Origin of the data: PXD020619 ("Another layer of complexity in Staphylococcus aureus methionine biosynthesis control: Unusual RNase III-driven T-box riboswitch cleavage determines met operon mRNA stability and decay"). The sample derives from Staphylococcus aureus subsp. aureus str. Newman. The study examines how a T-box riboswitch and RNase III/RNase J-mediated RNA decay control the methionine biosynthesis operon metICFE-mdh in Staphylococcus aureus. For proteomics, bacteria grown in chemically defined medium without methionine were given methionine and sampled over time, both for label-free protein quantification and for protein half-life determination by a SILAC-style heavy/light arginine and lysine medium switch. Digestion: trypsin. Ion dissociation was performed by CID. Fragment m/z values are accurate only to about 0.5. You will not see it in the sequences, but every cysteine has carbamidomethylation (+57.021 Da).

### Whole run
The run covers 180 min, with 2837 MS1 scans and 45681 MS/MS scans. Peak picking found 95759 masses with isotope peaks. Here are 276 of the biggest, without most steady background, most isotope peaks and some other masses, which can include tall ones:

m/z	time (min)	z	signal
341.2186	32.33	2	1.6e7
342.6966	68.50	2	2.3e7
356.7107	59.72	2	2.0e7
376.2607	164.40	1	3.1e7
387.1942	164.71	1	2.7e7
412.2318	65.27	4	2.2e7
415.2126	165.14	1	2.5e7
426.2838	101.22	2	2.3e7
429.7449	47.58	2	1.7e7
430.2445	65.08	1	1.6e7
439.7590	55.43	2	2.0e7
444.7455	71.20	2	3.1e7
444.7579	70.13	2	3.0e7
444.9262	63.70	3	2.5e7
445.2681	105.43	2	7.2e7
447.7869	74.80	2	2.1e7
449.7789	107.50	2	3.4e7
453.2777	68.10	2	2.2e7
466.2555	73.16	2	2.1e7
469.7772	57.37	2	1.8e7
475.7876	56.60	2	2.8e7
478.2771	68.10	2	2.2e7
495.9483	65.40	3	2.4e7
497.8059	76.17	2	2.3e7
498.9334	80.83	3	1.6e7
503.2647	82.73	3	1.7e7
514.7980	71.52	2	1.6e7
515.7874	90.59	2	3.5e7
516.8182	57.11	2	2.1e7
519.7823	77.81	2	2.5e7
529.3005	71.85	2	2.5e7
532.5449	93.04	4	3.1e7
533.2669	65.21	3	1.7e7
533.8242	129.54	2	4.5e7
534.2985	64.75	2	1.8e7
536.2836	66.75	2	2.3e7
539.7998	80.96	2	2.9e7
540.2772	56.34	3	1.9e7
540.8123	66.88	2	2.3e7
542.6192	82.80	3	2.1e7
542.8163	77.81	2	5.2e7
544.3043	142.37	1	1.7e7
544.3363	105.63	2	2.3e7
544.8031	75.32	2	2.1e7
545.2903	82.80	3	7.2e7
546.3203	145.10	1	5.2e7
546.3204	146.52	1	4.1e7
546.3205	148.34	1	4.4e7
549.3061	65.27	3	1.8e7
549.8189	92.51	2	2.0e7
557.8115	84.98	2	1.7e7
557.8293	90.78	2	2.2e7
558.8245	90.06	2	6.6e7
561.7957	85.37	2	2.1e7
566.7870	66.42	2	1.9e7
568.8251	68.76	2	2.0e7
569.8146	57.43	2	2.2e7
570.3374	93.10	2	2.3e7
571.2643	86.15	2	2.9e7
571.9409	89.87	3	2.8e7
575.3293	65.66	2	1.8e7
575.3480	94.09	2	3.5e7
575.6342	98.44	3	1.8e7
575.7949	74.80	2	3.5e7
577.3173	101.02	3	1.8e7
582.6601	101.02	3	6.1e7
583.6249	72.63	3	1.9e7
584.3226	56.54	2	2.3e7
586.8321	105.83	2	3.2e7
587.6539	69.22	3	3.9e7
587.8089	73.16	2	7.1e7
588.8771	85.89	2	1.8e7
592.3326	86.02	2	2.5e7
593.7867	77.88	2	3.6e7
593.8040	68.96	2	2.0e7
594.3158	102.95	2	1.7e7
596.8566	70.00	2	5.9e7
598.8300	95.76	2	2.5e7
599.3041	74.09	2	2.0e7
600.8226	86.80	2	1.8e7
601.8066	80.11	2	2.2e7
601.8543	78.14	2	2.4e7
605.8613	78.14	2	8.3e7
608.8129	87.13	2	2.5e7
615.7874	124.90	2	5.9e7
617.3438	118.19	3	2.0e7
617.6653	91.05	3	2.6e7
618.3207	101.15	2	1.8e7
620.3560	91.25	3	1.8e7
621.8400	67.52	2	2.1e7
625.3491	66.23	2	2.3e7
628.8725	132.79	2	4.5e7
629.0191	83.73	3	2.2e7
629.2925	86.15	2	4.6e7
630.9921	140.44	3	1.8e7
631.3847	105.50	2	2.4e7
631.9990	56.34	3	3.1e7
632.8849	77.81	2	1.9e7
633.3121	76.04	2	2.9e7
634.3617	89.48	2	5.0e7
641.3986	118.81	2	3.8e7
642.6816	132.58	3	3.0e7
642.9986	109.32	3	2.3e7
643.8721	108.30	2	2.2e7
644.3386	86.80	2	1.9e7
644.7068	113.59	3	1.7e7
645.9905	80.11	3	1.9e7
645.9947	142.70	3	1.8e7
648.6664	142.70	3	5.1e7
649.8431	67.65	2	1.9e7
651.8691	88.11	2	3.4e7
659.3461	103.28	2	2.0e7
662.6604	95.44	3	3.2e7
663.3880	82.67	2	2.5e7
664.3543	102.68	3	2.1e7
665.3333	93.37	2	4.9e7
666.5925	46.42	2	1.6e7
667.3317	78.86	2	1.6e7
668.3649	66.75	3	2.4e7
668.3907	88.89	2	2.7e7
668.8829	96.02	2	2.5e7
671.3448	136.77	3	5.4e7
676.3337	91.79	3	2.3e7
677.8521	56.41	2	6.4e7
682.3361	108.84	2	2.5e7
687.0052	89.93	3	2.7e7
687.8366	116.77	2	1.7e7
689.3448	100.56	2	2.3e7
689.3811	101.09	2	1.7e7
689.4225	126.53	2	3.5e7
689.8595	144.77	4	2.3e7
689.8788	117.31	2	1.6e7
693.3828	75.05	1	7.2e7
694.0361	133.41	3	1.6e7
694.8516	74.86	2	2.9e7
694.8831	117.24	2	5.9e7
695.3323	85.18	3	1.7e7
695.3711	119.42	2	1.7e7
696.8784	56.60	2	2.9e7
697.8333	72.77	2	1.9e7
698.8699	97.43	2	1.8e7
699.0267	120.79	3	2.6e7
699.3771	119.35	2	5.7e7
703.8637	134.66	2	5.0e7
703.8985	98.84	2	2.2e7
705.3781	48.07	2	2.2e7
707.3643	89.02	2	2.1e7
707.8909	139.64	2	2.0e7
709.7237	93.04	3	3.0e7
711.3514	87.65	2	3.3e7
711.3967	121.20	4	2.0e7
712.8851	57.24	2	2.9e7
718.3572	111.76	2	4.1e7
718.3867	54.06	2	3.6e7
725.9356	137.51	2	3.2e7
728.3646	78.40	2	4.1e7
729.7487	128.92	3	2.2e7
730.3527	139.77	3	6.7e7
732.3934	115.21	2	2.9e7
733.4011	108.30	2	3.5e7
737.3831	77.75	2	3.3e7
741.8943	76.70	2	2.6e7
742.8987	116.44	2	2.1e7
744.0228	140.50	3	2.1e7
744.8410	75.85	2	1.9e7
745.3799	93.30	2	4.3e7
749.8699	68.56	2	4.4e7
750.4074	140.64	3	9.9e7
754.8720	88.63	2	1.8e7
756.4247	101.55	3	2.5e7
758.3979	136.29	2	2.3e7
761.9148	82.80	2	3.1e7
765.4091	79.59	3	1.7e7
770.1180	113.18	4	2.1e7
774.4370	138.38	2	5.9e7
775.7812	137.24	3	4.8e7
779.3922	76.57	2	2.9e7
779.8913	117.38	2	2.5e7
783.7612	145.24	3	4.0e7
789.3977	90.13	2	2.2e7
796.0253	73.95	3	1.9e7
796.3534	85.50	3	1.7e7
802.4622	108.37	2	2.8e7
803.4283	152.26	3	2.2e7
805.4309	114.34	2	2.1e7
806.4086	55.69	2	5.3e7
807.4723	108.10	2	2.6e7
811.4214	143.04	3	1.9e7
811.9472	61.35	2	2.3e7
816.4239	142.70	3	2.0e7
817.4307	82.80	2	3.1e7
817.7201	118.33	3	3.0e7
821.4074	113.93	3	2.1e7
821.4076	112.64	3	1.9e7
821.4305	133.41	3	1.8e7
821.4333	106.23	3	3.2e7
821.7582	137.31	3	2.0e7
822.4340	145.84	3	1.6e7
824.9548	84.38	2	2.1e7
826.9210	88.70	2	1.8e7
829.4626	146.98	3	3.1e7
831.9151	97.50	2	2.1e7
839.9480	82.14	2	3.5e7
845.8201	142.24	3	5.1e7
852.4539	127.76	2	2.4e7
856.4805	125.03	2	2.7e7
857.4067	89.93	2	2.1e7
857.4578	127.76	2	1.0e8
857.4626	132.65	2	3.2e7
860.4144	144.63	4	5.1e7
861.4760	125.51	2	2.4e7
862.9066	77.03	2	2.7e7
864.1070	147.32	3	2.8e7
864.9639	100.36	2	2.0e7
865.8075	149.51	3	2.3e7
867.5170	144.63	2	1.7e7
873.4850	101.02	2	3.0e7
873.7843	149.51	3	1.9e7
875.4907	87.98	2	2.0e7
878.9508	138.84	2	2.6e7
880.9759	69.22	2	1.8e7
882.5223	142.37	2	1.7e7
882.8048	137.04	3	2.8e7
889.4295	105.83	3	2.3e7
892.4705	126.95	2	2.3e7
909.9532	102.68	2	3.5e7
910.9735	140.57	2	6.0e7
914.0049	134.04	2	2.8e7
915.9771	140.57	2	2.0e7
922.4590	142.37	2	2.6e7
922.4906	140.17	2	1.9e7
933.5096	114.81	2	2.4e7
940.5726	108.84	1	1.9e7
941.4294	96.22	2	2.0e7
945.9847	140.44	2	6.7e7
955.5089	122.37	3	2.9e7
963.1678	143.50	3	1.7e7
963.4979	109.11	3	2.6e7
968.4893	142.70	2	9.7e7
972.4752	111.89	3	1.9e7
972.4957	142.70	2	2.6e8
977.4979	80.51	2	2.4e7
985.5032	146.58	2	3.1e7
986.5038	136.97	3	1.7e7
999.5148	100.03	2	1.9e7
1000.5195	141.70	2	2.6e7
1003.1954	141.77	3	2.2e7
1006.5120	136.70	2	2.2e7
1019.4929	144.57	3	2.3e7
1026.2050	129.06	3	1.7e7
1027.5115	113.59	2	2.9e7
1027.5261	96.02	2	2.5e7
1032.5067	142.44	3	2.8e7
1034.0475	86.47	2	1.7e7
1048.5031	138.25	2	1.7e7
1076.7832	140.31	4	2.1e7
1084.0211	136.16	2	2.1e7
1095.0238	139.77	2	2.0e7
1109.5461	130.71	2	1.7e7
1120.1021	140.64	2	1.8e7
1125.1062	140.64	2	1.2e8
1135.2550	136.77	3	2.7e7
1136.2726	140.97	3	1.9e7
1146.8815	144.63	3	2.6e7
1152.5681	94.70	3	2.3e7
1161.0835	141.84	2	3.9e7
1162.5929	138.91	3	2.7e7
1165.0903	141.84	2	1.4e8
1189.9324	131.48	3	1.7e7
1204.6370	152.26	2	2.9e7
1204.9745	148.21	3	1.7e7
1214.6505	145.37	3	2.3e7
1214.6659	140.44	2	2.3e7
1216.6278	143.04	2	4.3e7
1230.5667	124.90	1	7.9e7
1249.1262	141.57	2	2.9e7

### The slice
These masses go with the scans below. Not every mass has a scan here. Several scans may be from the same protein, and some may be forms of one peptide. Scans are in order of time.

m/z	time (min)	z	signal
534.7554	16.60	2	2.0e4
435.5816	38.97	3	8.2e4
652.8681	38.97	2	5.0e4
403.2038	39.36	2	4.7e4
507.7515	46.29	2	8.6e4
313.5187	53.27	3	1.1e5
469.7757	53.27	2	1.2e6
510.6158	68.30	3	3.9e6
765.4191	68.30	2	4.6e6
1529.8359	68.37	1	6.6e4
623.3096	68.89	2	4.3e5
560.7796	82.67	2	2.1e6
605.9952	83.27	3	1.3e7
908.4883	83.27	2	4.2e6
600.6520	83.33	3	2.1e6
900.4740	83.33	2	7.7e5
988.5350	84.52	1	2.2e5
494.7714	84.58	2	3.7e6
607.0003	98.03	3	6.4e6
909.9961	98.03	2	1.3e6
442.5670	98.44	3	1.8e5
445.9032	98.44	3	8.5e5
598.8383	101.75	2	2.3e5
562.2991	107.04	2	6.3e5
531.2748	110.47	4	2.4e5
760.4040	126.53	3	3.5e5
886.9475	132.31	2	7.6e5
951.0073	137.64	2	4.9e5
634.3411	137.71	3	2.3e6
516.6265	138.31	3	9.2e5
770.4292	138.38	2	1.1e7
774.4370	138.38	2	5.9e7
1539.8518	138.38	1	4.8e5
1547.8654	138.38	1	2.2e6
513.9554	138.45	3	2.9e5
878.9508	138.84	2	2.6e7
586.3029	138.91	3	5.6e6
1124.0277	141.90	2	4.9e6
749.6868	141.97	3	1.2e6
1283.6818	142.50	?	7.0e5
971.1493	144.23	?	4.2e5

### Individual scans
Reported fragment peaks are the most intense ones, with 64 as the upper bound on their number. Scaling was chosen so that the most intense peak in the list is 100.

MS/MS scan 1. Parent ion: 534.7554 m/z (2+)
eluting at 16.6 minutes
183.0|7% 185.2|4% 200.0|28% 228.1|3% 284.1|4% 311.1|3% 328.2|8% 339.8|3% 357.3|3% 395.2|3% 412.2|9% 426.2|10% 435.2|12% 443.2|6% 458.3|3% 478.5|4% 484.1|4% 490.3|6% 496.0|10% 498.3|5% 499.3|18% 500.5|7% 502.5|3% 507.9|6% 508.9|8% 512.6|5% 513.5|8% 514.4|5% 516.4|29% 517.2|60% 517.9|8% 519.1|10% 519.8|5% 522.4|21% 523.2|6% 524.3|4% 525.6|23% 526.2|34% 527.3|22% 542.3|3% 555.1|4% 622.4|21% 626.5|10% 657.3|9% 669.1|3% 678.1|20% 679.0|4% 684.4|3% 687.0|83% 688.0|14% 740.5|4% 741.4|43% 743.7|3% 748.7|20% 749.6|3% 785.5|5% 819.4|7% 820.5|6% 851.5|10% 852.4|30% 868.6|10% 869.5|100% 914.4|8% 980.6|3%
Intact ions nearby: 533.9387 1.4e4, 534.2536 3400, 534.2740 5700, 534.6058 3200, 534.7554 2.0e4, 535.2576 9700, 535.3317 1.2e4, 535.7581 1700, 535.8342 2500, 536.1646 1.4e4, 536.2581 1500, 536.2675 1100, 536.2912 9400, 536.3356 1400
Fragment ions: 284.1 y2 +EK[+8.0142] | 412.2 y3 +Q | 527.3 y4 +D | 626.5 y5 +V | 741.4 y6 +D | 869.5 y7 +Q | 435.2 y7++ | 499.3 y8++ +Q | 200.0 b2 +AQ | 328.2 b3 +Q | 443.2 b4 +D | 542.3 b5 +V | 657.3 b6 +D | 785.5 b7 +Q | 914.4 b8 +E | 395.2 y3-NH3 | 851.5 y7-H2O | 852.4 y7-NH3 | 183.0 b2-NH3 | 311.1 b3-NH3 | 426.2 b4-NH3 | 526.2 precursor-H2O++
Suggested sequence: AQQDVDQEK[+8.0142]
Confidence in the match: near certain
Other possibilities: -
Protein: Signal recognition particle protein (ffh, A0A0H3K7R7)

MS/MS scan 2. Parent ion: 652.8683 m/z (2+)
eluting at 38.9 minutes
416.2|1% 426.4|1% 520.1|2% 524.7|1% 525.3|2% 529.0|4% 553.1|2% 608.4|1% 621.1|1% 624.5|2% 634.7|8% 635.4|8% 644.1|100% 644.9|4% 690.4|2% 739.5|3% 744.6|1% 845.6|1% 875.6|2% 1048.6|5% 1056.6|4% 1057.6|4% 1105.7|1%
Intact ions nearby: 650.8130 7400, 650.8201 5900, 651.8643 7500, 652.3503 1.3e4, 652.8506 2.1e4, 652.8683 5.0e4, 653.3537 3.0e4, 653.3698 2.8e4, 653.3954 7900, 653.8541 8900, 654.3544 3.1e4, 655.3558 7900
Fragment ions: 426.4 y3 +QIR[+10.0083] | 624.5 y5 +VV | 739.5 y6 +D | 875.6 y7 +K[+8.0142] | 644.1 precursor-H2O++
Suggested sequence: QATEK[+8.0142]DVVQIR[+10.0083]
Confidence in the match: very likely
Other possibilities: -
Protein: Acetyltransferase, GNAT family protein (NWMN_0574, A0A0H3KES2)

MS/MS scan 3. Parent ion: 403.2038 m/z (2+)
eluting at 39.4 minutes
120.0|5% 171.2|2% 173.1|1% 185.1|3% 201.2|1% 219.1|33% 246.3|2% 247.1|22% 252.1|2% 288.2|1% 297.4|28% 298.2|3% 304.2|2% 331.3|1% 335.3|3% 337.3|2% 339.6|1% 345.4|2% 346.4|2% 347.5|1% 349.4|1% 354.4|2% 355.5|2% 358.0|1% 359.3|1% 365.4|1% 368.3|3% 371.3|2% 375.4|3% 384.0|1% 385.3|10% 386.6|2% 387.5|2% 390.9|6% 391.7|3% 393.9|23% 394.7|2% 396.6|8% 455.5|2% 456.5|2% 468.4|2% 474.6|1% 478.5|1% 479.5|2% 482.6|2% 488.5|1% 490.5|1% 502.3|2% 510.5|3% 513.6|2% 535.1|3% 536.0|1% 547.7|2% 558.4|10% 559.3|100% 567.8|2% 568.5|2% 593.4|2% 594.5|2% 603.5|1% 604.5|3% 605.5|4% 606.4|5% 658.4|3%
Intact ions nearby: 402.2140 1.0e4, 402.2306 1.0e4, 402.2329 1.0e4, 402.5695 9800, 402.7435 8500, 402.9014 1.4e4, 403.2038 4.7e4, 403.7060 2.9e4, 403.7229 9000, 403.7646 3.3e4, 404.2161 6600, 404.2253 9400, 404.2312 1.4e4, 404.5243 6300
Fragment ions: 371.3 y3 +SEK[+8.0142] | 559.3 y5 +GM | 658.4 y6 +V | 247.1 b2 +FV | 219.1 a2 | 393.9 precursor-H2O++
Suggested sequence: FVGMSEK[+8.0142]
Confidence in the match: very likely
Other possibilities: -
Protein: Signal recognition particle protein (ffh, A0A0H3K7R7)

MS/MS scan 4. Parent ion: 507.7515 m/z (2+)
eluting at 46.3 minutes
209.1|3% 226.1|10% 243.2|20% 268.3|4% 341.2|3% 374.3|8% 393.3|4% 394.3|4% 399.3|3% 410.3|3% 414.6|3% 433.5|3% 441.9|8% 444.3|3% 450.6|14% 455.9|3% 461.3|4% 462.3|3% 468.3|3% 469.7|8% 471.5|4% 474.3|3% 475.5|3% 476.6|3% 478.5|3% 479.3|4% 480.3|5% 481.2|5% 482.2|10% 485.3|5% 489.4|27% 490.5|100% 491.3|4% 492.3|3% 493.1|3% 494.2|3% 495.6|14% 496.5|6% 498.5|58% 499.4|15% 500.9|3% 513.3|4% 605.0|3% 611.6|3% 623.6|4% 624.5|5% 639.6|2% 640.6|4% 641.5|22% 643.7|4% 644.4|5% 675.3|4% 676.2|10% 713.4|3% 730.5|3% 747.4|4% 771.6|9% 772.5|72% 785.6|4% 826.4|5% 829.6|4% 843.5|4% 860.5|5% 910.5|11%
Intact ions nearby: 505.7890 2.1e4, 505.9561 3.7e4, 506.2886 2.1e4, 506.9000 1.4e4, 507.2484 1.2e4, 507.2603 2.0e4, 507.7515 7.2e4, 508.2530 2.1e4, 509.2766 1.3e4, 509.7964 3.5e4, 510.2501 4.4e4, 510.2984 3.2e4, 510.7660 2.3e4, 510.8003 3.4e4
Fragment ions: 268.3 y2 +LK[+8.0142] | 399.3 y3 +M | 513.3 y4 +N | 641.5 y5 +Q | 772.5 y6 +M | 450.6 y7++ +Q | 243.2 b2 +NQ | 374.3 b3 +M | 747.4 b6 +QNM | 860.5 b7 +L | 624.5 y5-NH3 | 226.1 b2-NH3 | 485.3 b4-NH3 | 730.5 b6-NH3 | 843.5 b7-NH3 | 474.3 a4 | 498.5 precursor-H2O++
Suggested sequence: NQMQNMLK[+8.0142]
Confidence in the match: near certain
Other possibilities: -
Protein: Signal recognition particle protein (ffh, A0A0H3K7R7)

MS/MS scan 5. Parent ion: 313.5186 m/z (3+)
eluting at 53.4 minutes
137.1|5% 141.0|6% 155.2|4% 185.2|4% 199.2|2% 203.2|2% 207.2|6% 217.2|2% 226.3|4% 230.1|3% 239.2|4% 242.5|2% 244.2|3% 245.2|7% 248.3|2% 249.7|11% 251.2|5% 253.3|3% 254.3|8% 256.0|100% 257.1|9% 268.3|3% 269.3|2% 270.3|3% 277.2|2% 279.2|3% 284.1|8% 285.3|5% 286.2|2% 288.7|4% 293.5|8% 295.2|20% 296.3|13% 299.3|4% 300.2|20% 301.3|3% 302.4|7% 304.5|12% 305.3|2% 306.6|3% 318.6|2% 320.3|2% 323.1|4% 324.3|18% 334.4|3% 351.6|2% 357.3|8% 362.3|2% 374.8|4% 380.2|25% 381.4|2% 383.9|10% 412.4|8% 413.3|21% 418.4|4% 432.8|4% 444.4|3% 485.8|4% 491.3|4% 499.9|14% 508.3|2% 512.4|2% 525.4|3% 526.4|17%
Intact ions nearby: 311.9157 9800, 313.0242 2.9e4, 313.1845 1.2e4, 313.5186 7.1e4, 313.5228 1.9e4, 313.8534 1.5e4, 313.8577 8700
Fragment ions: 185.2 y1 +R[+10.0083] | 300.2 y2 +D | 413.3 y3 or b3 | 526.4 y4 or b4
Suggested sequence: K[+8.0142]FEIIDR[+10.0083]
Confidence in the match: very likely
Other possibilities: -
Protein: Alkylhydroperoxidase AhpD family protein (NWMN_2371, A0A0H3KIR5)

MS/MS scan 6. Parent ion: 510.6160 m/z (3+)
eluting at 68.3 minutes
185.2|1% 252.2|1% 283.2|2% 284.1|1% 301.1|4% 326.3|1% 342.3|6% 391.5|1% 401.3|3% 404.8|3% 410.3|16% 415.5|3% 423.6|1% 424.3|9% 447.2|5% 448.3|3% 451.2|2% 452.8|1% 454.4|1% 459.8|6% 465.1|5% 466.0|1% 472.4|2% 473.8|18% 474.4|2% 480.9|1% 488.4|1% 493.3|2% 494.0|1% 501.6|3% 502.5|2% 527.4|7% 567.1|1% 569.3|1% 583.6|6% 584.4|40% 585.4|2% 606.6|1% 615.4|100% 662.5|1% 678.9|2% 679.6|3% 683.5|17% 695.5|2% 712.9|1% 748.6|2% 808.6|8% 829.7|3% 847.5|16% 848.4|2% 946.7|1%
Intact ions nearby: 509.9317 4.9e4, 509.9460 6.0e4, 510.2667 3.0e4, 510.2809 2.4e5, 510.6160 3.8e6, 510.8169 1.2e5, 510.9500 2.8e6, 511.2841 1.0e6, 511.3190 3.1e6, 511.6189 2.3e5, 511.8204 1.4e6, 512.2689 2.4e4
Fragment ions: 527.4 y4 | 584.4 y5 +G | 683.5 y6 +V | 342.3 y6++ | 459.8 y8++ +K[+8.0142]V | 615.4 y11++ +PVD | 301.1 b3 +DGQ | 847.5 b8 | 424.3 b8++ | 473.8 b9++ +V | 283.2 b3-H2O | 415.5 b8-H2O++ | 493.3 b10-H2O++ | 585.4 y5 13C | 848.4 b8 13C
Suggested sequence: DGQPVDK[+8.0142]VVGFQPK[+8.0142]
Confidence in the match: near certain
Other possibilities: -
Protein: Thioredoxin (trxA, P0A0K6)

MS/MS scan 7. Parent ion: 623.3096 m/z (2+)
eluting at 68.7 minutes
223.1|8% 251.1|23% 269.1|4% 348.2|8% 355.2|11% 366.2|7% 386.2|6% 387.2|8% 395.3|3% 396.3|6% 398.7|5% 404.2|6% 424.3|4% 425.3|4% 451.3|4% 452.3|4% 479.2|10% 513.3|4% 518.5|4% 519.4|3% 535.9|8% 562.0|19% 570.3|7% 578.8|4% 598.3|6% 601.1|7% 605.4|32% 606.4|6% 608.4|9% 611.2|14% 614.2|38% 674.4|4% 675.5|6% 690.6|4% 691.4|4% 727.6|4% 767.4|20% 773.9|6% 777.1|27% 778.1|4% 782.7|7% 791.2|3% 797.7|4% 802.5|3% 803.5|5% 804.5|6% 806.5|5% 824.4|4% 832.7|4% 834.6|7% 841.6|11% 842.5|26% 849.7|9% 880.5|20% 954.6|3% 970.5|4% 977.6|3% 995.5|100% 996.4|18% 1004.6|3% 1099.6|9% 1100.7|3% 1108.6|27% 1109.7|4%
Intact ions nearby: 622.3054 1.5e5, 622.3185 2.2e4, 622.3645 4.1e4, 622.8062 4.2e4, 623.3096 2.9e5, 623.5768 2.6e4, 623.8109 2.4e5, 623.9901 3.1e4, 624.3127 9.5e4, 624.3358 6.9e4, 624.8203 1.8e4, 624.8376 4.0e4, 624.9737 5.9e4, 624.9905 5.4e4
Fragment ions: 404.2 y3 +QEK | 767.4 y6 +FTD | 880.5 y7 +L | 995.5 y8 +D | 1108.6 y9 +L | 251.1 b2 +HL | 366.2 b3 +D | 479.2 b4 +L | 727.6 b6 +FT | 842.5 b7 +D | 970.5 b8 +Q | 1099.6 b9 +E | 386.2 y3-H2O | 387.2 y3-NH3 | 977.6 y8-H2O | 348.2 b3-H2O | 608.4 b5-H2O | 824.4 b7-H2O | 223.1 a2 | 451.3 a4 | 614.2 precursor-H2O++ | 996.4 y8 13C | 1100.7 b9 13C | 1109.7 y9 13C
Suggested sequence: HLDLFTDQEK
Confidence in the match: near certain
Other possibilities: -
Protein: Alkylhydroperoxidase AhpD family protein (NWMN_2371, A0A0H3KIR5)

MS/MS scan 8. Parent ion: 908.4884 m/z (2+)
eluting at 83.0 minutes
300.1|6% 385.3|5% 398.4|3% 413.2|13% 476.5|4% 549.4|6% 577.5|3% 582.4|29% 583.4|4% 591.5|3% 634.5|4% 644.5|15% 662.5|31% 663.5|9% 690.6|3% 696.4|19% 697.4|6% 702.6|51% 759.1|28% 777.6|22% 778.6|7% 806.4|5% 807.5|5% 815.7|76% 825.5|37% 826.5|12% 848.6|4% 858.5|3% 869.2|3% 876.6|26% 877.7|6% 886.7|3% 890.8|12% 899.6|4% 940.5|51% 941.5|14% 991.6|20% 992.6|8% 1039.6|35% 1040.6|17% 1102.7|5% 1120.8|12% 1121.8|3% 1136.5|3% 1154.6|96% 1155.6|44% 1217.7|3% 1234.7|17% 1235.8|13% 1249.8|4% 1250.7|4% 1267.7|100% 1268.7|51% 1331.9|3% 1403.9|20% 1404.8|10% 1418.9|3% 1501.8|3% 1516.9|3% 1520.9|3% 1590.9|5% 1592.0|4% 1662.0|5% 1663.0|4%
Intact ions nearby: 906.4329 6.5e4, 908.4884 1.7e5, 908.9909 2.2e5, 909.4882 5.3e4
Fragment ions: 398.4 y4 | 582.4 y6 +PS | 696.4 y7 +N | 825.5 y8 +E | 940.5 y9 +D | 1039.6 y10 +V | 1154.6 y11 +D | 1267.7 y12 +L | 1403.9 y13 +K[+8.0142] | 702.6 y13++ | 1516.9 y14 +L | 759.1 y14++ | 815.7 y15++ +I | 549.4 b5 | 662.5 b6 +L | 777.6 b7 +D | 876.6 b8 +V | 991.6 b9 +D | 1120.8 b10 +E | 1234.7 b11 +N | 1331.9 b12 +P | 1418.9 b13 +S | 1590.9 b15 +TA | 1662.0 b16 +A | 1249.8 y12-H2O | 644.5 b6-H2O | 858.5 b8-H2O | 1102.7 b10-H2O | 1217.7 b11-NH3 | 1501.8 b14-H2O | 385.3 a4 | 848.6 a8 | 413.2 b4 or y8++ | 899.6 precursor-H2O++ | 583.4 y6 13C | 663.5 b6 13C | 697.4 y7 13C | 778.6 b7 13C | 826.5 y8 13C | 877.7 b8 13C | 941.5 y9 13C | 992.6 b9 13C | 1040.6 y10 13C | 1121.8 b10 13C | 1155.6 y11 13C | 1235.8 b11 13C | 1268.7 y12 13C | 1404.8 y13 13C | 1592.0 b15 13C | 1663.0 b16 13C
Suggested sequence: ADILK[+8.0142]LDVDENPSTAAK[+8.0142]
Confidence in the match: near certain
Other possibilities: -
Protein: Thioredoxin (trxA, P0A0K6)

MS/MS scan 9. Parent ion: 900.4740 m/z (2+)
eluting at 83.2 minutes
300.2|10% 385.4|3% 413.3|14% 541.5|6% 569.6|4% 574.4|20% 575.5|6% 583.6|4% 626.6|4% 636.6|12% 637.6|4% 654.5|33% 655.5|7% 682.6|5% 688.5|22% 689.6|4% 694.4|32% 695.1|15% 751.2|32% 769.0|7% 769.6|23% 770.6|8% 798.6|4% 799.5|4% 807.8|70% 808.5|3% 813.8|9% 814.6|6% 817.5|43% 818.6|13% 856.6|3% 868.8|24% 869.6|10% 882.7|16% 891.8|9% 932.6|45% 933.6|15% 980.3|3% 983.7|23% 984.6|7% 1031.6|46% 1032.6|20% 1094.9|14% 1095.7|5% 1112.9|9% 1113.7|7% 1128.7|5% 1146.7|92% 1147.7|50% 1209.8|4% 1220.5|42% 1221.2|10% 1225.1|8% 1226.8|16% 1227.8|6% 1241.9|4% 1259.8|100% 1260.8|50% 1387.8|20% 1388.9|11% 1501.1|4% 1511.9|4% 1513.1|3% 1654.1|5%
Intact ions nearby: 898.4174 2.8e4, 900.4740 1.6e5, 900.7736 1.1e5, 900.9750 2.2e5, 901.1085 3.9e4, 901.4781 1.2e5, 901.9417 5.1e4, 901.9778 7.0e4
Against scan 8, the neutral mass is about 16.03 Da lighter. Shifted by that mass, divided by the ion's charge: scan 8's y13 to 1387.8, y13++ to 694.4, y14++ to 751.2, y15++ to 807.8.
Fragment ions: 574.4 y6 | 688.5 y7 +N | 817.5 y8 +E | 932.6 y9 +D | 1031.6 y10 +V | 1146.7 y11 +D | 1259.8 y12 +L | 1387.8 y13 +K | 694.4 y13++ | 751.2 y14++ +L | 807.8 y15++ +I | 300.2 b3 +ADI | 413.3 b4 +L | 541.5 b5 +K | 654.5 b6 +L | 769.6 b7 +D | 868.8 b8 +V | 983.7 b9 +D | 1112.9 b10 +E | 1226.8 b11 +N | 1511.9 b14 +PST | 1654.1 b16 +AA | 799.5 y8-H2O | 1128.7 y11-H2O | 798.6 y15-H2O++ | 636.6 b6-H2O | 1209.8 b11-NH3 | 385.4 a4 | 626.6 a6 | 891.8 precursor-H2O++ | 575.5 y6 13C | 655.5 b6 13C | 689.6 y7 13C | 770.6 b7 13C | 818.6 y8 13C | 869.6 b8 13C | 933.6 y9 13C | 984.6 b9 13C | 1032.6 y10 13C | 1113.7 b10 13C | 1147.7 y11 13C | 1227.8 b11 13C | 1260.8 y12 13C | 1388.9 y13 13C | 1513.1 b14 13C
Suggested sequence: ADILKLDVDENPSTAAK
Confidence in the match: near certain
Other possibilities: -
Protein: Thioredoxin (trxA, P0A0K6)

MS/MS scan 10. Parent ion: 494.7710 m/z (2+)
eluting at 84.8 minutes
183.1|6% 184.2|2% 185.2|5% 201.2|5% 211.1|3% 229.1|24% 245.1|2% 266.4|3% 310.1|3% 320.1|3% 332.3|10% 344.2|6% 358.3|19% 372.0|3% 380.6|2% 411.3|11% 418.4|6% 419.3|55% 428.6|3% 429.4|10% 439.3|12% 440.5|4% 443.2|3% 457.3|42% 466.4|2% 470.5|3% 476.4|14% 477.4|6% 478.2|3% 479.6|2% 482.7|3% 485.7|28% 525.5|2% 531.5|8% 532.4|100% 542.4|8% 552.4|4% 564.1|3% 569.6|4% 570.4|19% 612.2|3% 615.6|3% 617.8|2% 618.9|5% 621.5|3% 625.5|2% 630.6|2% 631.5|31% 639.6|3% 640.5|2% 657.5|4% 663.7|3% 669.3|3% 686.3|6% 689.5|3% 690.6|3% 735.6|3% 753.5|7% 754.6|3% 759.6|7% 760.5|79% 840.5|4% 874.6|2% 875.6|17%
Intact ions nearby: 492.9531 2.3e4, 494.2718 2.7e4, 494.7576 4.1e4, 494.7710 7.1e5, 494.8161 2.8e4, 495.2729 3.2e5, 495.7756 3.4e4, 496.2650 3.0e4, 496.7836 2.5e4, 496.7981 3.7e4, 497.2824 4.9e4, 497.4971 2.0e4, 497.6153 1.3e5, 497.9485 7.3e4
Fragment ions: 185.2 y1 +R[+10.0083] | 332.3 y2 +F | 419.3 y3 +S | 532.4 y4 +L | 631.5 y5 +V | 760.5 y6 +E | 875.6 y7 +D | 229.1 b2 +ID | 358.3 b3 +E | 457.3 b4 +V | 570.4 b5 +L | 657.5 b6 +S | 211.1 b2-H2O | 439.3 b4-H2O | 552.4 b5-H2O | 201.2 a2 | 542.4 a5 | 429.4 y7-H2O++ or a4 | 485.7 precursor-H2O++ | 440.5 b4-H2O 13C
Suggested sequence: IDEVLSFR[+10.0083]
Confidence in the match: near certain
Other possibilities: -
Protein: Alkylhydroperoxidase AhpD family protein (NWMN_2371, A0A0H3KIR5)

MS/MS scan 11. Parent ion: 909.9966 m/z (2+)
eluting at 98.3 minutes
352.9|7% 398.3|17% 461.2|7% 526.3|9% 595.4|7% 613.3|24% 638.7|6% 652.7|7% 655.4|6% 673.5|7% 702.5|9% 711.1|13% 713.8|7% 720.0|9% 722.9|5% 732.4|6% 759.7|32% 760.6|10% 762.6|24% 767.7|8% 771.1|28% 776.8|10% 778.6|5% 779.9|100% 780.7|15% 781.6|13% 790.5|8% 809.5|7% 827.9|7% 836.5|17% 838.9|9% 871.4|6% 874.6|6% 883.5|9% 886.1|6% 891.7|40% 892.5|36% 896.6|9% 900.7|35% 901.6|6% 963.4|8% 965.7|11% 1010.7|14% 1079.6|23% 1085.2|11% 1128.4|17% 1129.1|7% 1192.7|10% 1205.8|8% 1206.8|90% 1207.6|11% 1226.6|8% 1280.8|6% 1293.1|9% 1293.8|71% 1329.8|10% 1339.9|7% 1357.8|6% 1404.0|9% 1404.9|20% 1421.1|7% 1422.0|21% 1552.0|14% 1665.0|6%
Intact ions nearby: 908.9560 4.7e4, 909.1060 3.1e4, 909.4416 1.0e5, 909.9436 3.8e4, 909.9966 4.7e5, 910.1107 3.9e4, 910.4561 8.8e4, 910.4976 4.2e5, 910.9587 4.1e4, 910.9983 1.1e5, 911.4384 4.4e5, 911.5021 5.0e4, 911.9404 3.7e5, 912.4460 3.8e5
Fragment ions: 652.7 y6 | 896.6 y8 +DE | 1010.7 y9 +N | 1206.8 y11 +PV | 1293.8 y12 +S | 1422.0 y13 +Q | 779.9 y14++ +H | 836.5 y15++ +I | 398.3 b3 +FIH | 526.3 b4 +Q | 613.3 b5 +S | 809.5 b7 +PV | 1280.8 b11 | 720.0 b13++ +SA | 1552.0 b14 +L | 776.8 b14++ | 1665.0 b15 +I | 1404.0 y13-H2O | 1404.9 y13-NH3 | 702.5 y13-H2O++ | 771.1 y14-H2O++ | 595.4 b5-H2O | 1339.9 a12 | 900.7 precursor-H2O++ | 1207.6 y11 13C
Suggested sequence: FIHQSPVNDELSALIK[+8.0142]
Confidence in the match: near certain
Other possibilities: -
Protein: Alkylhydroperoxidase AhpD family protein (NWMN_2371, A0A0H3KIR5)

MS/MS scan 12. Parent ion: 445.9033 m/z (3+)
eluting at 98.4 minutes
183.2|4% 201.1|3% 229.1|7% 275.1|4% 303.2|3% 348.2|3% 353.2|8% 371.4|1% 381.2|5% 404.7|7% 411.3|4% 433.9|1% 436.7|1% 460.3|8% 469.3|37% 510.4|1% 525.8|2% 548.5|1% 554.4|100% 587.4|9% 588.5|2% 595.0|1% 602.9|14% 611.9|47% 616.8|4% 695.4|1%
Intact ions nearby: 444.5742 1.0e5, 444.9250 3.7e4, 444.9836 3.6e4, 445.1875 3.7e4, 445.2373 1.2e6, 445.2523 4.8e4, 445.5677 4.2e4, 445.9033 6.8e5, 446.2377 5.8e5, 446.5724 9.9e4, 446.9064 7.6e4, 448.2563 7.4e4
Fragment ions: 411.3 y3 +PER[+10.0083] | 695.4 y5 +FH | 348.2 y5++ | 404.7 y6++ +L | 469.3 y7++ +E | 525.8 y8++ +L | 554.4 y9++ +G | 611.9 y10++ +D | 229.1 b2 +LD | 460.3 y7-H2O++ | 602.9 y10-H2O++ | 381.2 b4-H2O | 201.1 a2
Suggested sequence: LDGLELFHPER[+10.0083]
Confidence in the match: near certain
Other possibilities: -
Protein: Signal recognition particle protein (ffh, A0A0H3K7R7)

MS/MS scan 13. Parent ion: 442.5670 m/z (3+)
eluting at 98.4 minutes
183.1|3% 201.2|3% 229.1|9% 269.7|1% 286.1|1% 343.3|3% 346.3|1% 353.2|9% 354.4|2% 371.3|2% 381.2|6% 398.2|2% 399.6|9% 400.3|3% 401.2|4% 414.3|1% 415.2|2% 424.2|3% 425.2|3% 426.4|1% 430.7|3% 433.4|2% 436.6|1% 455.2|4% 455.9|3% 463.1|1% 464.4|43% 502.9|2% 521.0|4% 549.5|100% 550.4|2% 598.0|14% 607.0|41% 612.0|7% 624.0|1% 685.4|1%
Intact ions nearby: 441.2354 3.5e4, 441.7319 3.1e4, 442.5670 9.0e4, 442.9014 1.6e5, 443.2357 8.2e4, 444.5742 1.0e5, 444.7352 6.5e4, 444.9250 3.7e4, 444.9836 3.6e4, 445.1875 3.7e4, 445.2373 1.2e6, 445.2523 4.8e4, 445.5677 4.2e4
Compared with scan 12, this peptide measures about 10.01 Da lighter. Shared peaks include that scan's b2. Shifted by that mass, divided by the ion's charge: that scan's y3 to 401.2, y5++ to 343.3, y6++ to 399.6, y7++ to 464.4, y8++ to 521.0.
Fragment ions: 401.2 y3 +PER | 343.3 y5++ +FH | 399.6 y6++ +L | 464.4 y7++ +E | 521.0 y8++ +L | 549.5 y9++ +G | 607.0 y10++ +D | 229.1 b2 +LD | 598.0 y10-H2O++ | 381.2 b4-H2O
Suggested sequence: LDGLELFHPER
Confidence in the match: near certain
Other possibilities: -
Protein: Signal recognition particle protein (ffh, A0A0H3K7R7)

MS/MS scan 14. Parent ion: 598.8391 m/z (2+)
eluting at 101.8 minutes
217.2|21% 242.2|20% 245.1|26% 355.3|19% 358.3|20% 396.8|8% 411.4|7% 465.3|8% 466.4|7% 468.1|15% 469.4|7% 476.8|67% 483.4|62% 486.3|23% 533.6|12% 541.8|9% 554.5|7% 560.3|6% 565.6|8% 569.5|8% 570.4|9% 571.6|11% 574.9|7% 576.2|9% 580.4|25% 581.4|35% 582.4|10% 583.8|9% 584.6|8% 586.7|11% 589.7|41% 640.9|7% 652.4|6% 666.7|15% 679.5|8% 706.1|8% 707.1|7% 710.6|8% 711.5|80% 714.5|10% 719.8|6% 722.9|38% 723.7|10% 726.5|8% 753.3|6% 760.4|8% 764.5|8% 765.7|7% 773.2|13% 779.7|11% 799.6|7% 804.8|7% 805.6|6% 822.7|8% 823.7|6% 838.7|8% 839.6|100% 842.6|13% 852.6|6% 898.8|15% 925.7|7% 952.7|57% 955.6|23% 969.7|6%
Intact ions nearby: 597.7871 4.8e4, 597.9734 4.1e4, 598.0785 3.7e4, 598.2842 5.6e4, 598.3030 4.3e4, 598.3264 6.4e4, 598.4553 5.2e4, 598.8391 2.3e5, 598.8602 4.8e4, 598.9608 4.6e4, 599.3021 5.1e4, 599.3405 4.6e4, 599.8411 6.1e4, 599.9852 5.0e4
Fragment ions: 242.2 y2 +GR[+10.0083] | 355.3 y3 +I | 483.4 y4 +Q | 711.5 y6 +LD | 839.6 y7 +Q | 952.7 y8 +I | 476.8 y8++ | 533.6 y9++ +L | 245.1 b2 +ML | 358.3 b3 +I | 486.3 b4 +Q | 714.5 b6 +LD | 842.6 b7 +Q | 955.6 b8 +I | 465.3 y4-H2O | 580.4 y5-H2O | 217.2 a2 | 581.4 b5-H2O or y5-NH3 | 589.7 precursor-H2O++
Suggested sequence: MLIQLDQIGR[+10.0083]
Confidence in the match: near certain
Other possibilities: -
Protein: ABC transporter, ATP-binding protein (NWMN_2055, A0A0H3K9T0)

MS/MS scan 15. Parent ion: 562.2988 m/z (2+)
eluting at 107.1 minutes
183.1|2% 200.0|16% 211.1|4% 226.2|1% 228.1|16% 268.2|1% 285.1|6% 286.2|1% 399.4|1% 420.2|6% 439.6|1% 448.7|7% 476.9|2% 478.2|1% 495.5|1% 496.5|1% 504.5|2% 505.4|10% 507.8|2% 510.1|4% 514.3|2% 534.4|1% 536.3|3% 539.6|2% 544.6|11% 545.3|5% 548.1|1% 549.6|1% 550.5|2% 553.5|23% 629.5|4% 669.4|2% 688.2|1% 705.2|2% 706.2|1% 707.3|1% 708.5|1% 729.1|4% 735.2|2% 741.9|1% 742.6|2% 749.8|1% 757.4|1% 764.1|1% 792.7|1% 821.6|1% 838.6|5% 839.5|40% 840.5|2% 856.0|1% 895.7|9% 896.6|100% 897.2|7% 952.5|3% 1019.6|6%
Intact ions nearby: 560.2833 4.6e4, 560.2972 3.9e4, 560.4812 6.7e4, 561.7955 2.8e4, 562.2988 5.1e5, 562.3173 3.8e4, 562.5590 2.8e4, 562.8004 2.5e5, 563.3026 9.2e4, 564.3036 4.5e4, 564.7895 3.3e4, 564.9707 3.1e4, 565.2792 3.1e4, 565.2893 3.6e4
Fragment ions: 514.3 y4 | 629.5 y5 +D | 839.5 y7 +PL | 896.6 y8 +G | 448.7 y8++ | 505.4 y9++ +L | 228.1 b2 +NL | 285.1 b3 +G | 838.6 b8 | 211.1 b2-NH3 | 952.5 b9-NH3 | 200.0 a2 | 553.5 precursor-H2O++ | 840.5 y7 13C
Suggested sequence: NLGPLDDIMK[+8.0142]
Confidence in the match: near certain
Other possibilities: -
Protein: Signal recognition particle protein (ffh, A0A0H3K7R7)

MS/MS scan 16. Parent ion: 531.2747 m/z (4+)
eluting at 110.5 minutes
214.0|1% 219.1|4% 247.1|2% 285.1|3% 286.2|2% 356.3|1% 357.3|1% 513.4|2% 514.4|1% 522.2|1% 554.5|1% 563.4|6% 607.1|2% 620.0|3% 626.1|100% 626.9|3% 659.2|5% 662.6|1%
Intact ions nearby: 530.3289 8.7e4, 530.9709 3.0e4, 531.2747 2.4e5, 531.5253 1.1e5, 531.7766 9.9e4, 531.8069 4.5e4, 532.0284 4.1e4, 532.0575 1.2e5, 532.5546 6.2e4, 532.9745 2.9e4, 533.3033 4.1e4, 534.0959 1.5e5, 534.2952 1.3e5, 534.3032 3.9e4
Fragment ions: 563.4 y14+++ | 626.1 y16+++ +GM | 247.1 b2 +FV | 219.1 a2
Suggested sequence: FVGMSEK[+8.0142]LDGLELFHPER[+10.0083]
Confidence in the match: very likely
Other possibilities: -
Protein: Signal recognition particle protein (ffh, A0A0H3K7R7)

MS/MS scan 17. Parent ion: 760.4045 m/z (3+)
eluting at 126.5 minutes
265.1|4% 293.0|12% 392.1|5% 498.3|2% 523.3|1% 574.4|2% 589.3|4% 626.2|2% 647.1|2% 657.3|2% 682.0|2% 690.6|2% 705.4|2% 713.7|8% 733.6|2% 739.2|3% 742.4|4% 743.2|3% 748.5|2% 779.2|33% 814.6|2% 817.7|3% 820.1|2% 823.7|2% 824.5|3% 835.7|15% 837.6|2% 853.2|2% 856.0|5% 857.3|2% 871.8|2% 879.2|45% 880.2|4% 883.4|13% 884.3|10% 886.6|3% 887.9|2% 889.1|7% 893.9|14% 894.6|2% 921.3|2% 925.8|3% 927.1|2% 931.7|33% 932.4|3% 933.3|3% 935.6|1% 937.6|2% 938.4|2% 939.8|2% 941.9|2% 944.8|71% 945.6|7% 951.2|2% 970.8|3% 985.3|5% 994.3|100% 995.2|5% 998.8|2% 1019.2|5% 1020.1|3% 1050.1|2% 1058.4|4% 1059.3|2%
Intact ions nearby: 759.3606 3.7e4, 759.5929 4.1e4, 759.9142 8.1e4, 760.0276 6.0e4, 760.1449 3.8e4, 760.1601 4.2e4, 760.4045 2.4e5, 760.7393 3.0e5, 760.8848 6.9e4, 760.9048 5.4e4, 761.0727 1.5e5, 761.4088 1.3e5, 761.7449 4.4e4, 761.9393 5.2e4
Fragment ions: 886.6 y8 | 779.2 y14++ | 835.7 y15++ +I | 879.2 y16++ +S | 944.8 y17++ +M | 994.3 y18++ +V | 293.0 b2 +YE | 392.1 b3 +V | 921.3 b8 | 574.4 b10++ +LI | 265.1 a2
Suggested sequence: YEVMSIPTLIVFKDGQPVDK
Confidence in the match: very likely
Other possibilities: -
Protein: Thioredoxin (trxA, P0A0K6)

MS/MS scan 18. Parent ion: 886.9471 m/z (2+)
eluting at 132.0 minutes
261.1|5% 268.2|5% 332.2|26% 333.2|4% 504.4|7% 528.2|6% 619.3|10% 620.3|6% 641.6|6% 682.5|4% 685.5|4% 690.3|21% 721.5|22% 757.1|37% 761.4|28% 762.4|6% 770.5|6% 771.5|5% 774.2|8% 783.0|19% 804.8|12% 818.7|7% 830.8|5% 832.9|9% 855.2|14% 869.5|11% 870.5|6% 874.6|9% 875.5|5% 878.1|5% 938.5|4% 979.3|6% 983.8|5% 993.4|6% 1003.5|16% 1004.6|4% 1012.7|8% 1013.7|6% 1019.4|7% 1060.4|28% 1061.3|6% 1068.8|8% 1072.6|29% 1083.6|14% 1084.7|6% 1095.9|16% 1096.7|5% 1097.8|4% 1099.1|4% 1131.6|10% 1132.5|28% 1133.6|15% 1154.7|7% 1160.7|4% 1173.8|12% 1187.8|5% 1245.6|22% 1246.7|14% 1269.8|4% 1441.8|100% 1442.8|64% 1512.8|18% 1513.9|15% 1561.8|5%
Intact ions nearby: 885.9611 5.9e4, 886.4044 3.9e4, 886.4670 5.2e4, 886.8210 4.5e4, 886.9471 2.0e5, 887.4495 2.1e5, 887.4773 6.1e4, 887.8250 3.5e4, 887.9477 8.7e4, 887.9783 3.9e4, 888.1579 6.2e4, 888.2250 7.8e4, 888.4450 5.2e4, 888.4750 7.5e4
Fragment ions: 504.4 y4 | 619.3 y5 +D | 690.3 y6 +A | 761.4 y7 +A | 874.6 y8 +L | 1003.5 y9 +E | 1132.5 y10 +E | 1245.6 y11 +L | 1441.8 y13 +PV | 721.5 y13++ | 1512.8 y14 +A | 757.1 y14++ | 261.1 b2 +M[+15.9949]I | 332.2 b3 +A | 528.2 b5 +PV | 770.5 b7 +LE | 1012.7 b9 +EL | 1083.6 b10 +A | 1154.7 b11 +A | 1269.8 b12 +D | 1561.8 b14 +YE | 878.1 precursor-H2O++ | 762.4 y7 13C | 875.5 y8 13C | 1004.6 y9 13C | 1013.7 b9 13C | 1084.7 b10 13C | 1133.6 y10 13C | 1246.7 y11 13C | 1442.8 y13 13C | 1513.9 y14 13C
Suggested sequence: M[+15.9949]IAPVLEELAADYEGK[+8.0142]
Confidence in the match: near certain
Other possibilities: -
Protein: Thioredoxin (trxA, P0A0K6)

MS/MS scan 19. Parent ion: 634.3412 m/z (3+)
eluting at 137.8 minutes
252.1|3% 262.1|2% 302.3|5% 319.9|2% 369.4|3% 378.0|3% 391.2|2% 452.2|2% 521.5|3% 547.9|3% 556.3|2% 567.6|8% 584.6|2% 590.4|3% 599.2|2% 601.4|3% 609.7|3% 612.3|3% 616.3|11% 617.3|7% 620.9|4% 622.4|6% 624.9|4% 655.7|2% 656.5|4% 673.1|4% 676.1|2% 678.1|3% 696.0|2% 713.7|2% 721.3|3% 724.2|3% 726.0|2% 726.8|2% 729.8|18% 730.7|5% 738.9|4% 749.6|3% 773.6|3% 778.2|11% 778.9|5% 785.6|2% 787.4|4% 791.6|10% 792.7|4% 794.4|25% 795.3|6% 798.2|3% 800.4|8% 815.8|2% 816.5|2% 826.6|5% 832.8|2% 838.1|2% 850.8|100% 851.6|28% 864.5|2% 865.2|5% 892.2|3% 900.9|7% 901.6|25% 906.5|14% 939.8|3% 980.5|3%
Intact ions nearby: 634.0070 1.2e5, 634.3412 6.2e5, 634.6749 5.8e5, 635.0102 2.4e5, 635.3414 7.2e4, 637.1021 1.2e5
Fragment ions: 302.3 y2 +FK[+8.0142] | 980.5 y8 | 729.8 y12++ | 794.4 y13++ +E | 850.8 y14++ +L | 901.6 y15++ +T | 590.4 b5 | 791.6 b14-H2O++
Suggested sequence: VTLEFAEMLNSIK[+8.0142]DFK[+8.0142]
Confidence in the match: near certain
Other possibilities: -
Protein: Alkylhydroperoxidase AhpD family protein (NWMN_2371, A0A0H3KIR5)

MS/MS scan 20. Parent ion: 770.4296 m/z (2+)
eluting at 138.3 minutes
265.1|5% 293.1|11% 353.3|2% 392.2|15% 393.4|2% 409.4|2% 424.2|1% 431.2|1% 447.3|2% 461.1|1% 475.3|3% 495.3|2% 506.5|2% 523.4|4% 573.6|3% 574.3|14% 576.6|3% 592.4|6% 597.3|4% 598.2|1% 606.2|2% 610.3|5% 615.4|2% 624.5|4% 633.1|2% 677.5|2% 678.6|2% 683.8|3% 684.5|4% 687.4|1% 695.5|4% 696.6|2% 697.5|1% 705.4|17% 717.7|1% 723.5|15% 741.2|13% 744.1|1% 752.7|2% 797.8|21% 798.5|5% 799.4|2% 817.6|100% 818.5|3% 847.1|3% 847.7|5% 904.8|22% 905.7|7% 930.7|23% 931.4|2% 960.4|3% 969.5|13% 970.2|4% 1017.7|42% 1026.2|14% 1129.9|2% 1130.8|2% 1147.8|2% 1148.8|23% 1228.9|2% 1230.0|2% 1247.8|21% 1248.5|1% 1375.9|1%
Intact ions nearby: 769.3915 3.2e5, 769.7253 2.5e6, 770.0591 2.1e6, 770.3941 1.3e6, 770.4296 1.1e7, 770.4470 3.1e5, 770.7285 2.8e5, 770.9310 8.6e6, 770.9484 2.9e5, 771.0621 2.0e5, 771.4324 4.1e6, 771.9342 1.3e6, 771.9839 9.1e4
Against scan 17, the neutral mass is about 739.35 Da lighter. The peaks in common include that scan's b2 and b3. Shifted by that mass, divided by the ion's charge: that scan's y18++ to 624.5 (y11++ here).
Fragment ions: 506.5 y4 | 817.6 y7 +PTL | 930.7 y8 +I | 1017.7 y9 +S | 1148.8 y10 +M | 1247.8 y11 +V | 624.5 y11++ | 293.1 b2 +YE | 392.2 b3 +V | 523.4 b4 +M | 610.3 b5 +S | 723.5 b6 +I | 615.4 y11-H2O++ | 592.4 b5-H2O | 705.4 b6-H2O | 265.1 a2 | 695.5 a6 | 818.5 y7 13C
Suggested sequence: YEVMSIPTLIVFK
Confidence in the match: near certain
Other possibilities: -
Protein: Thioredoxin (trxA, P0A0K6)

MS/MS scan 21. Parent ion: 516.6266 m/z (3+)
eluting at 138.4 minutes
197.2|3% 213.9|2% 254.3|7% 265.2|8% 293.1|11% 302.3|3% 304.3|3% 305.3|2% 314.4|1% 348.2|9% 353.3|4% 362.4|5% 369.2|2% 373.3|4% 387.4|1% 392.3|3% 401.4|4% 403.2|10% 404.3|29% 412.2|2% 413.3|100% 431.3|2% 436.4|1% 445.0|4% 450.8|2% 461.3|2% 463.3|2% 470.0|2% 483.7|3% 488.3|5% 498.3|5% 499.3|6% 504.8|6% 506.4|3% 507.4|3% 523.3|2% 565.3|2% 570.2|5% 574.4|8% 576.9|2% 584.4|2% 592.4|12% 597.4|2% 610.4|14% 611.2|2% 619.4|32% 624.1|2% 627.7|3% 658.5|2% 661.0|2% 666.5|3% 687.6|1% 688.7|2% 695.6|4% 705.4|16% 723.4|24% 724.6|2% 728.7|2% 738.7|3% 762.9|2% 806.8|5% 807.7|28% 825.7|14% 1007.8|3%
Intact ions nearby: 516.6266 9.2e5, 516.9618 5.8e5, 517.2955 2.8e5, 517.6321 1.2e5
Against scan 20, this peptide measures about 8.01 Da heavier. Recurring here: scan 20's b2, b3, b5 and b6. Shifted by that mass: that scan's y7 to 825.7.
Fragment ions: 302.3 y2 +FK[+8.0142] | 401.4 y3 +V | 627.7 y5 +LI | 825.7 y7 +PT | 413.3 y7++ | 470.0 y8++ +I | 293.1 b2 +YE | 392.3 b3 +V | 610.4 b5 +MS | 723.4 b6 +I | 362.4 b6++ | 807.7 y7-H2O | 404.3 y7-H2O++ | 619.4 y11-H2O++ | 592.4 b5-H2O | 705.4 b6-H2O | 353.3 b6-H2O++ | 265.2 a2 | 611.2 b5 13C
Suggested sequence: YEVMSIPTLIVFK[+8.0142]
Confidence in the match: near certain
Other possibilities: -
Protein: Thioredoxin (trxA, P0A0K6)

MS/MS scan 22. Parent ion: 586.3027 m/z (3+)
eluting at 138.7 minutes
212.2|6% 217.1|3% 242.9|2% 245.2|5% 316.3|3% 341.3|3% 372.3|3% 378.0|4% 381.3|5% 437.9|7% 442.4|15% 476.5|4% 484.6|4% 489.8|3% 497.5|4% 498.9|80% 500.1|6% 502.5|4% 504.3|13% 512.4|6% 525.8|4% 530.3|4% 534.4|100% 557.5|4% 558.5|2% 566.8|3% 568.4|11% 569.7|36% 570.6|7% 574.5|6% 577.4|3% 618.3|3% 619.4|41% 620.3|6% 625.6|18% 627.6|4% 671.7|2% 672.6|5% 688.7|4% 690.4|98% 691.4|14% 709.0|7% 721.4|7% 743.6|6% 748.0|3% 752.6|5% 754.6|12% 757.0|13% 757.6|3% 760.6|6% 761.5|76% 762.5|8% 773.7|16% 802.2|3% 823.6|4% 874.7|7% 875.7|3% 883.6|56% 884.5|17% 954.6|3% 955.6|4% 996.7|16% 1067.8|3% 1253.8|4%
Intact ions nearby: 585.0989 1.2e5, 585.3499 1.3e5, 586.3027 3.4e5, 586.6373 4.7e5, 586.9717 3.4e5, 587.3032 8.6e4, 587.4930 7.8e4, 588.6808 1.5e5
Against scan 18, the neutral mass is about 15.99 Da lighter. Shared peaks include scan 18's y4, y5, y6, y7, y8, y13++ and y14++. Shifted by that mass: scan 18's b2 to 245.2, b3 to 316.3, b5 to 512.4, b7 to 754.6, b9 to 996.7.
Fragment ions: 212.2 y2 +GK[+8.0142] | 341.3 y3 +E | 504.3 y4 +Y | 619.4 y5 +D | 690.4 y6 +A | 761.5 y7 +A | 381.3 y7++ | 874.7 y8 +L | 437.9 y8++ | 502.5 y9++ +E | 566.8 y10++ +E | 721.4 y13++ +PVL | 757.0 y14++ +A | 245.2 b2 +MI | 316.3 b3 +A | 512.4 b5 +PV | 625.6 b6 +L | 754.6 b7 +E | 883.6 b8 +E | 442.4 b8++ | 996.7 b9 +L | 498.9 b9++ | 1067.8 b10 +A | 534.4 b10++ | 569.7 b11++ +A | 1253.8 b12 +D | 627.6 b12++ | 709.0 b13++ +Y | 773.7 b14++ +E | 743.6 y7-H2O | 620.3 y5 13C | 691.4 y6 13C | 762.5 y7 13C | 875.7 y8 13C | 884.5 b8 13C
Suggested sequence: MIAPVLEELAADYEGK[+8.0142]
Confidence in the match: near certain
Other possibilities: -
Protein: Thioredoxin (trxA, P0A0K6)

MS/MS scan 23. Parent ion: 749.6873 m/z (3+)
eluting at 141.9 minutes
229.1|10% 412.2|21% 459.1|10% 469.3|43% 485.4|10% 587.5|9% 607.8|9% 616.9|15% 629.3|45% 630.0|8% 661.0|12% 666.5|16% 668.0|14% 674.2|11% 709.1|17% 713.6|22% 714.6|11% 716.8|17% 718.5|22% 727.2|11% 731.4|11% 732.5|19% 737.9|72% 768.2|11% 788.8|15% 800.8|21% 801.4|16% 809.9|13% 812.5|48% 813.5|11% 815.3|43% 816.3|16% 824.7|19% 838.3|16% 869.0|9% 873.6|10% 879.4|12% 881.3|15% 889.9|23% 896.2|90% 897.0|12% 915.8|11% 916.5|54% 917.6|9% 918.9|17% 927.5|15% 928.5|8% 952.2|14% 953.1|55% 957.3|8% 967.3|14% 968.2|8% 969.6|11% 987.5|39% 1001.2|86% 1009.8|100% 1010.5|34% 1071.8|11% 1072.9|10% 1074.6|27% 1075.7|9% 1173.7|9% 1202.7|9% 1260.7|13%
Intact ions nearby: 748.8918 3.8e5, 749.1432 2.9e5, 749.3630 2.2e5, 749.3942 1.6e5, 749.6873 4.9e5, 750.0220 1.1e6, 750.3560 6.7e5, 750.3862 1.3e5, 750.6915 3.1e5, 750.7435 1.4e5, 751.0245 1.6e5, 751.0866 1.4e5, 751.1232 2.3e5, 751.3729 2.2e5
Fragment ions: 412.2 y3 +PCK[+8.0142] | 469.3 y4 +G | 629.3 y5 +C | 815.3 y6 +W | 916.5 y7 +T | 987.5 y8 +A | 1173.7 y9 +W | 587.5 y9++ | 661.0 y10++ +F | 718.5 y11++ +D | 768.2 y12++ +V | 824.7 y13++ +L | 1009.8 y17++ | 229.1 b2 +VE | 713.6 b7 | 812.5 b8 +V | 927.5 b9 +D | 1260.7 b11 +FW | 666.5 b12++ +A | 716.8 b13++ +T | 809.9 b14++ +W | 889.9 b15++ +C | 967.3 b17++ +GP | 1074.6 b10 or y18++ | 714.6 b7 13C | 813.5 b8 13C | 816.3 y6 13C | 917.6 y7 13C | 928.5 b9 13C
Suggested sequence: VESGVQLVDFWATWCGPCK[+8.0142]
Confidence in the match: near certain
Other possibilities: -
Protein: Thioredoxin (trxA, P0A0K6)

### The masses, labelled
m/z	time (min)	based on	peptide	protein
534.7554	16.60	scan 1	AQQDVDQEK[+8.0142]	ffh
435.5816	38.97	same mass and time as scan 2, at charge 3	QATEK[+8.0142]DVVQIR[+10.0083]	Acetyltransferase, GNAT family protein (A0A0H3KES2)
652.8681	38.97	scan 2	QATEK[+8.0142]DVVQIR[+10.0083]	Acetyltransferase, GNAT family protein (A0A0H3KES2)
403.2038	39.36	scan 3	FVGMSEK[+8.0142]	ffh
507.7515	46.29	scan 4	NQMQNMLK[+8.0142]	ffh
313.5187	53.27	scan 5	K[+8.0142]FEIIDR[+10.0083]	Alkylhydroperoxidase AhpD family protein (A0A0H3KIR5)
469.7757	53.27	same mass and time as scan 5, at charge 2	K[+8.0142]FEIIDR[+10.0083]	Alkylhydroperoxidase AhpD family protein (A0A0H3KIR5)
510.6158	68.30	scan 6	DGQPVDK[+8.0142]VVGFQPK[+8.0142]	trxA
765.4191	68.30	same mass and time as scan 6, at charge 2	DGQPVDK[+8.0142]VVGFQPK[+8.0142]	trxA
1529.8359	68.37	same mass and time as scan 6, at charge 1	DGQPVDK[+8.0142]VVGFQPK[+8.0142]	trxA
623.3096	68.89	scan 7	HLDLFTDQEK	Alkylhydroperoxidase AhpD family protein (A0A0H3KIR5)
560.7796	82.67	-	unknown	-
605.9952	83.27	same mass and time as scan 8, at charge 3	ADILK[+8.0142]LDVDENPSTAAK[+8.0142]	trxA
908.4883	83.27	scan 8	ADILK[+8.0142]LDVDENPSTAAK[+8.0142]	trxA
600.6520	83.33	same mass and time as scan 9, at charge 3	ADILKLDVDENPSTAAK	trxA
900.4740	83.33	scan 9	ADILKLDVDENPSTAAK	trxA
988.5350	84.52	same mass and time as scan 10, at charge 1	IDEVLSFR[+10.0083]	Alkylhydroperoxidase AhpD family protein (A0A0H3KIR5)
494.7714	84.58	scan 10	IDEVLSFR[+10.0083]	Alkylhydroperoxidase AhpD family protein (A0A0H3KIR5)
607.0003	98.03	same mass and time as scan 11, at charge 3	FIHQSPVNDELSALIK[+8.0142]	Alkylhydroperoxidase AhpD family protein (A0A0H3KIR5)
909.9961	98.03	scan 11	FIHQSPVNDELSALIK[+8.0142]	Alkylhydroperoxidase AhpD family protein (A0A0H3KIR5)
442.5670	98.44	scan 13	LDGLELFHPER	ffh
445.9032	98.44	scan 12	LDGLELFHPER[+10.0083]	ffh
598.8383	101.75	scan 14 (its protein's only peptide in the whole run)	MLIQLDQIGR[+10.0083]	ABC transporter, ATP-binding protein (A0A0H3K9T0) (rests on one peptide)
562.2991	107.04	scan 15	NLGPLDDIMK[+8.0142]	ffh
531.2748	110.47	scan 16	FVGMSEK[+8.0142]LDGLELFHPER[+10.0083]	ffh
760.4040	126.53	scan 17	YEVMSIPTLIVFKDGQPVDK	trxA
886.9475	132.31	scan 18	M[+15.9949]IAPVLEELAADYEGK[+8.0142]	trxA
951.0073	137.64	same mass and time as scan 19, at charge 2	VTLEFAEMLNSIK[+8.0142]DFK[+8.0142]	Alkylhydroperoxidase AhpD family protein (A0A0H3KIR5)
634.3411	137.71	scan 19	VTLEFAEMLNSIK[+8.0142]DFK[+8.0142]	Alkylhydroperoxidase AhpD family protein (A0A0H3KIR5)
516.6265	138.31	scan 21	YEVMSIPTLIVFK[+8.0142]	trxA
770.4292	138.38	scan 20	YEVMSIPTLIVFK	trxA
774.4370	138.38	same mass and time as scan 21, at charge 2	YEVMSIPTLIVFK[+8.0142]	trxA
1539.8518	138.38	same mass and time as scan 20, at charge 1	YEVMSIPTLIVFK	trxA
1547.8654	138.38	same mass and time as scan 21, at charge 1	YEVMSIPTLIVFK[+8.0142]	trxA
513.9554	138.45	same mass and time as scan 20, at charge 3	YEVMSIPTLIVFK	trxA
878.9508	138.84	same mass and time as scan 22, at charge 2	MIAPVLEELAADYEGK[+8.0142]	trxA
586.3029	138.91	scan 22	MIAPVLEELAADYEGK[+8.0142]	trxA
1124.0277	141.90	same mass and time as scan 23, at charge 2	VESGVQLVDFWATWCGPCK[+8.0142]	trxA
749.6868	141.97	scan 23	VESGVQLVDFWATWCGPCK[+8.0142]	trxA
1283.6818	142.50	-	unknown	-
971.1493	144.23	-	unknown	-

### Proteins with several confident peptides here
- Scans 1, 3, 4, 12, 13, 15 and 16: 6 peptides of Signal recognition particle protein (ffh, A0A0H3K7R7). These scans cover residues 273-290, 308-316, 343-352 and 442-449 of its 455 residues.
- Scans 5, 7, 10, 11 and 19: 5 peptides of Alkylhydroperoxidase AhpD family protein (NWMN_2371, A0A0H3KIR5). These scans cover residues 22-37 and 67-107 of its 140 residues.
- Scans 6, 8, 9, 17, 18, 20, 21, 22 and 23: 6 peptides of Thioredoxin (trxA, P0A0K6). These scans cover residues 15-93 of its 104 residues.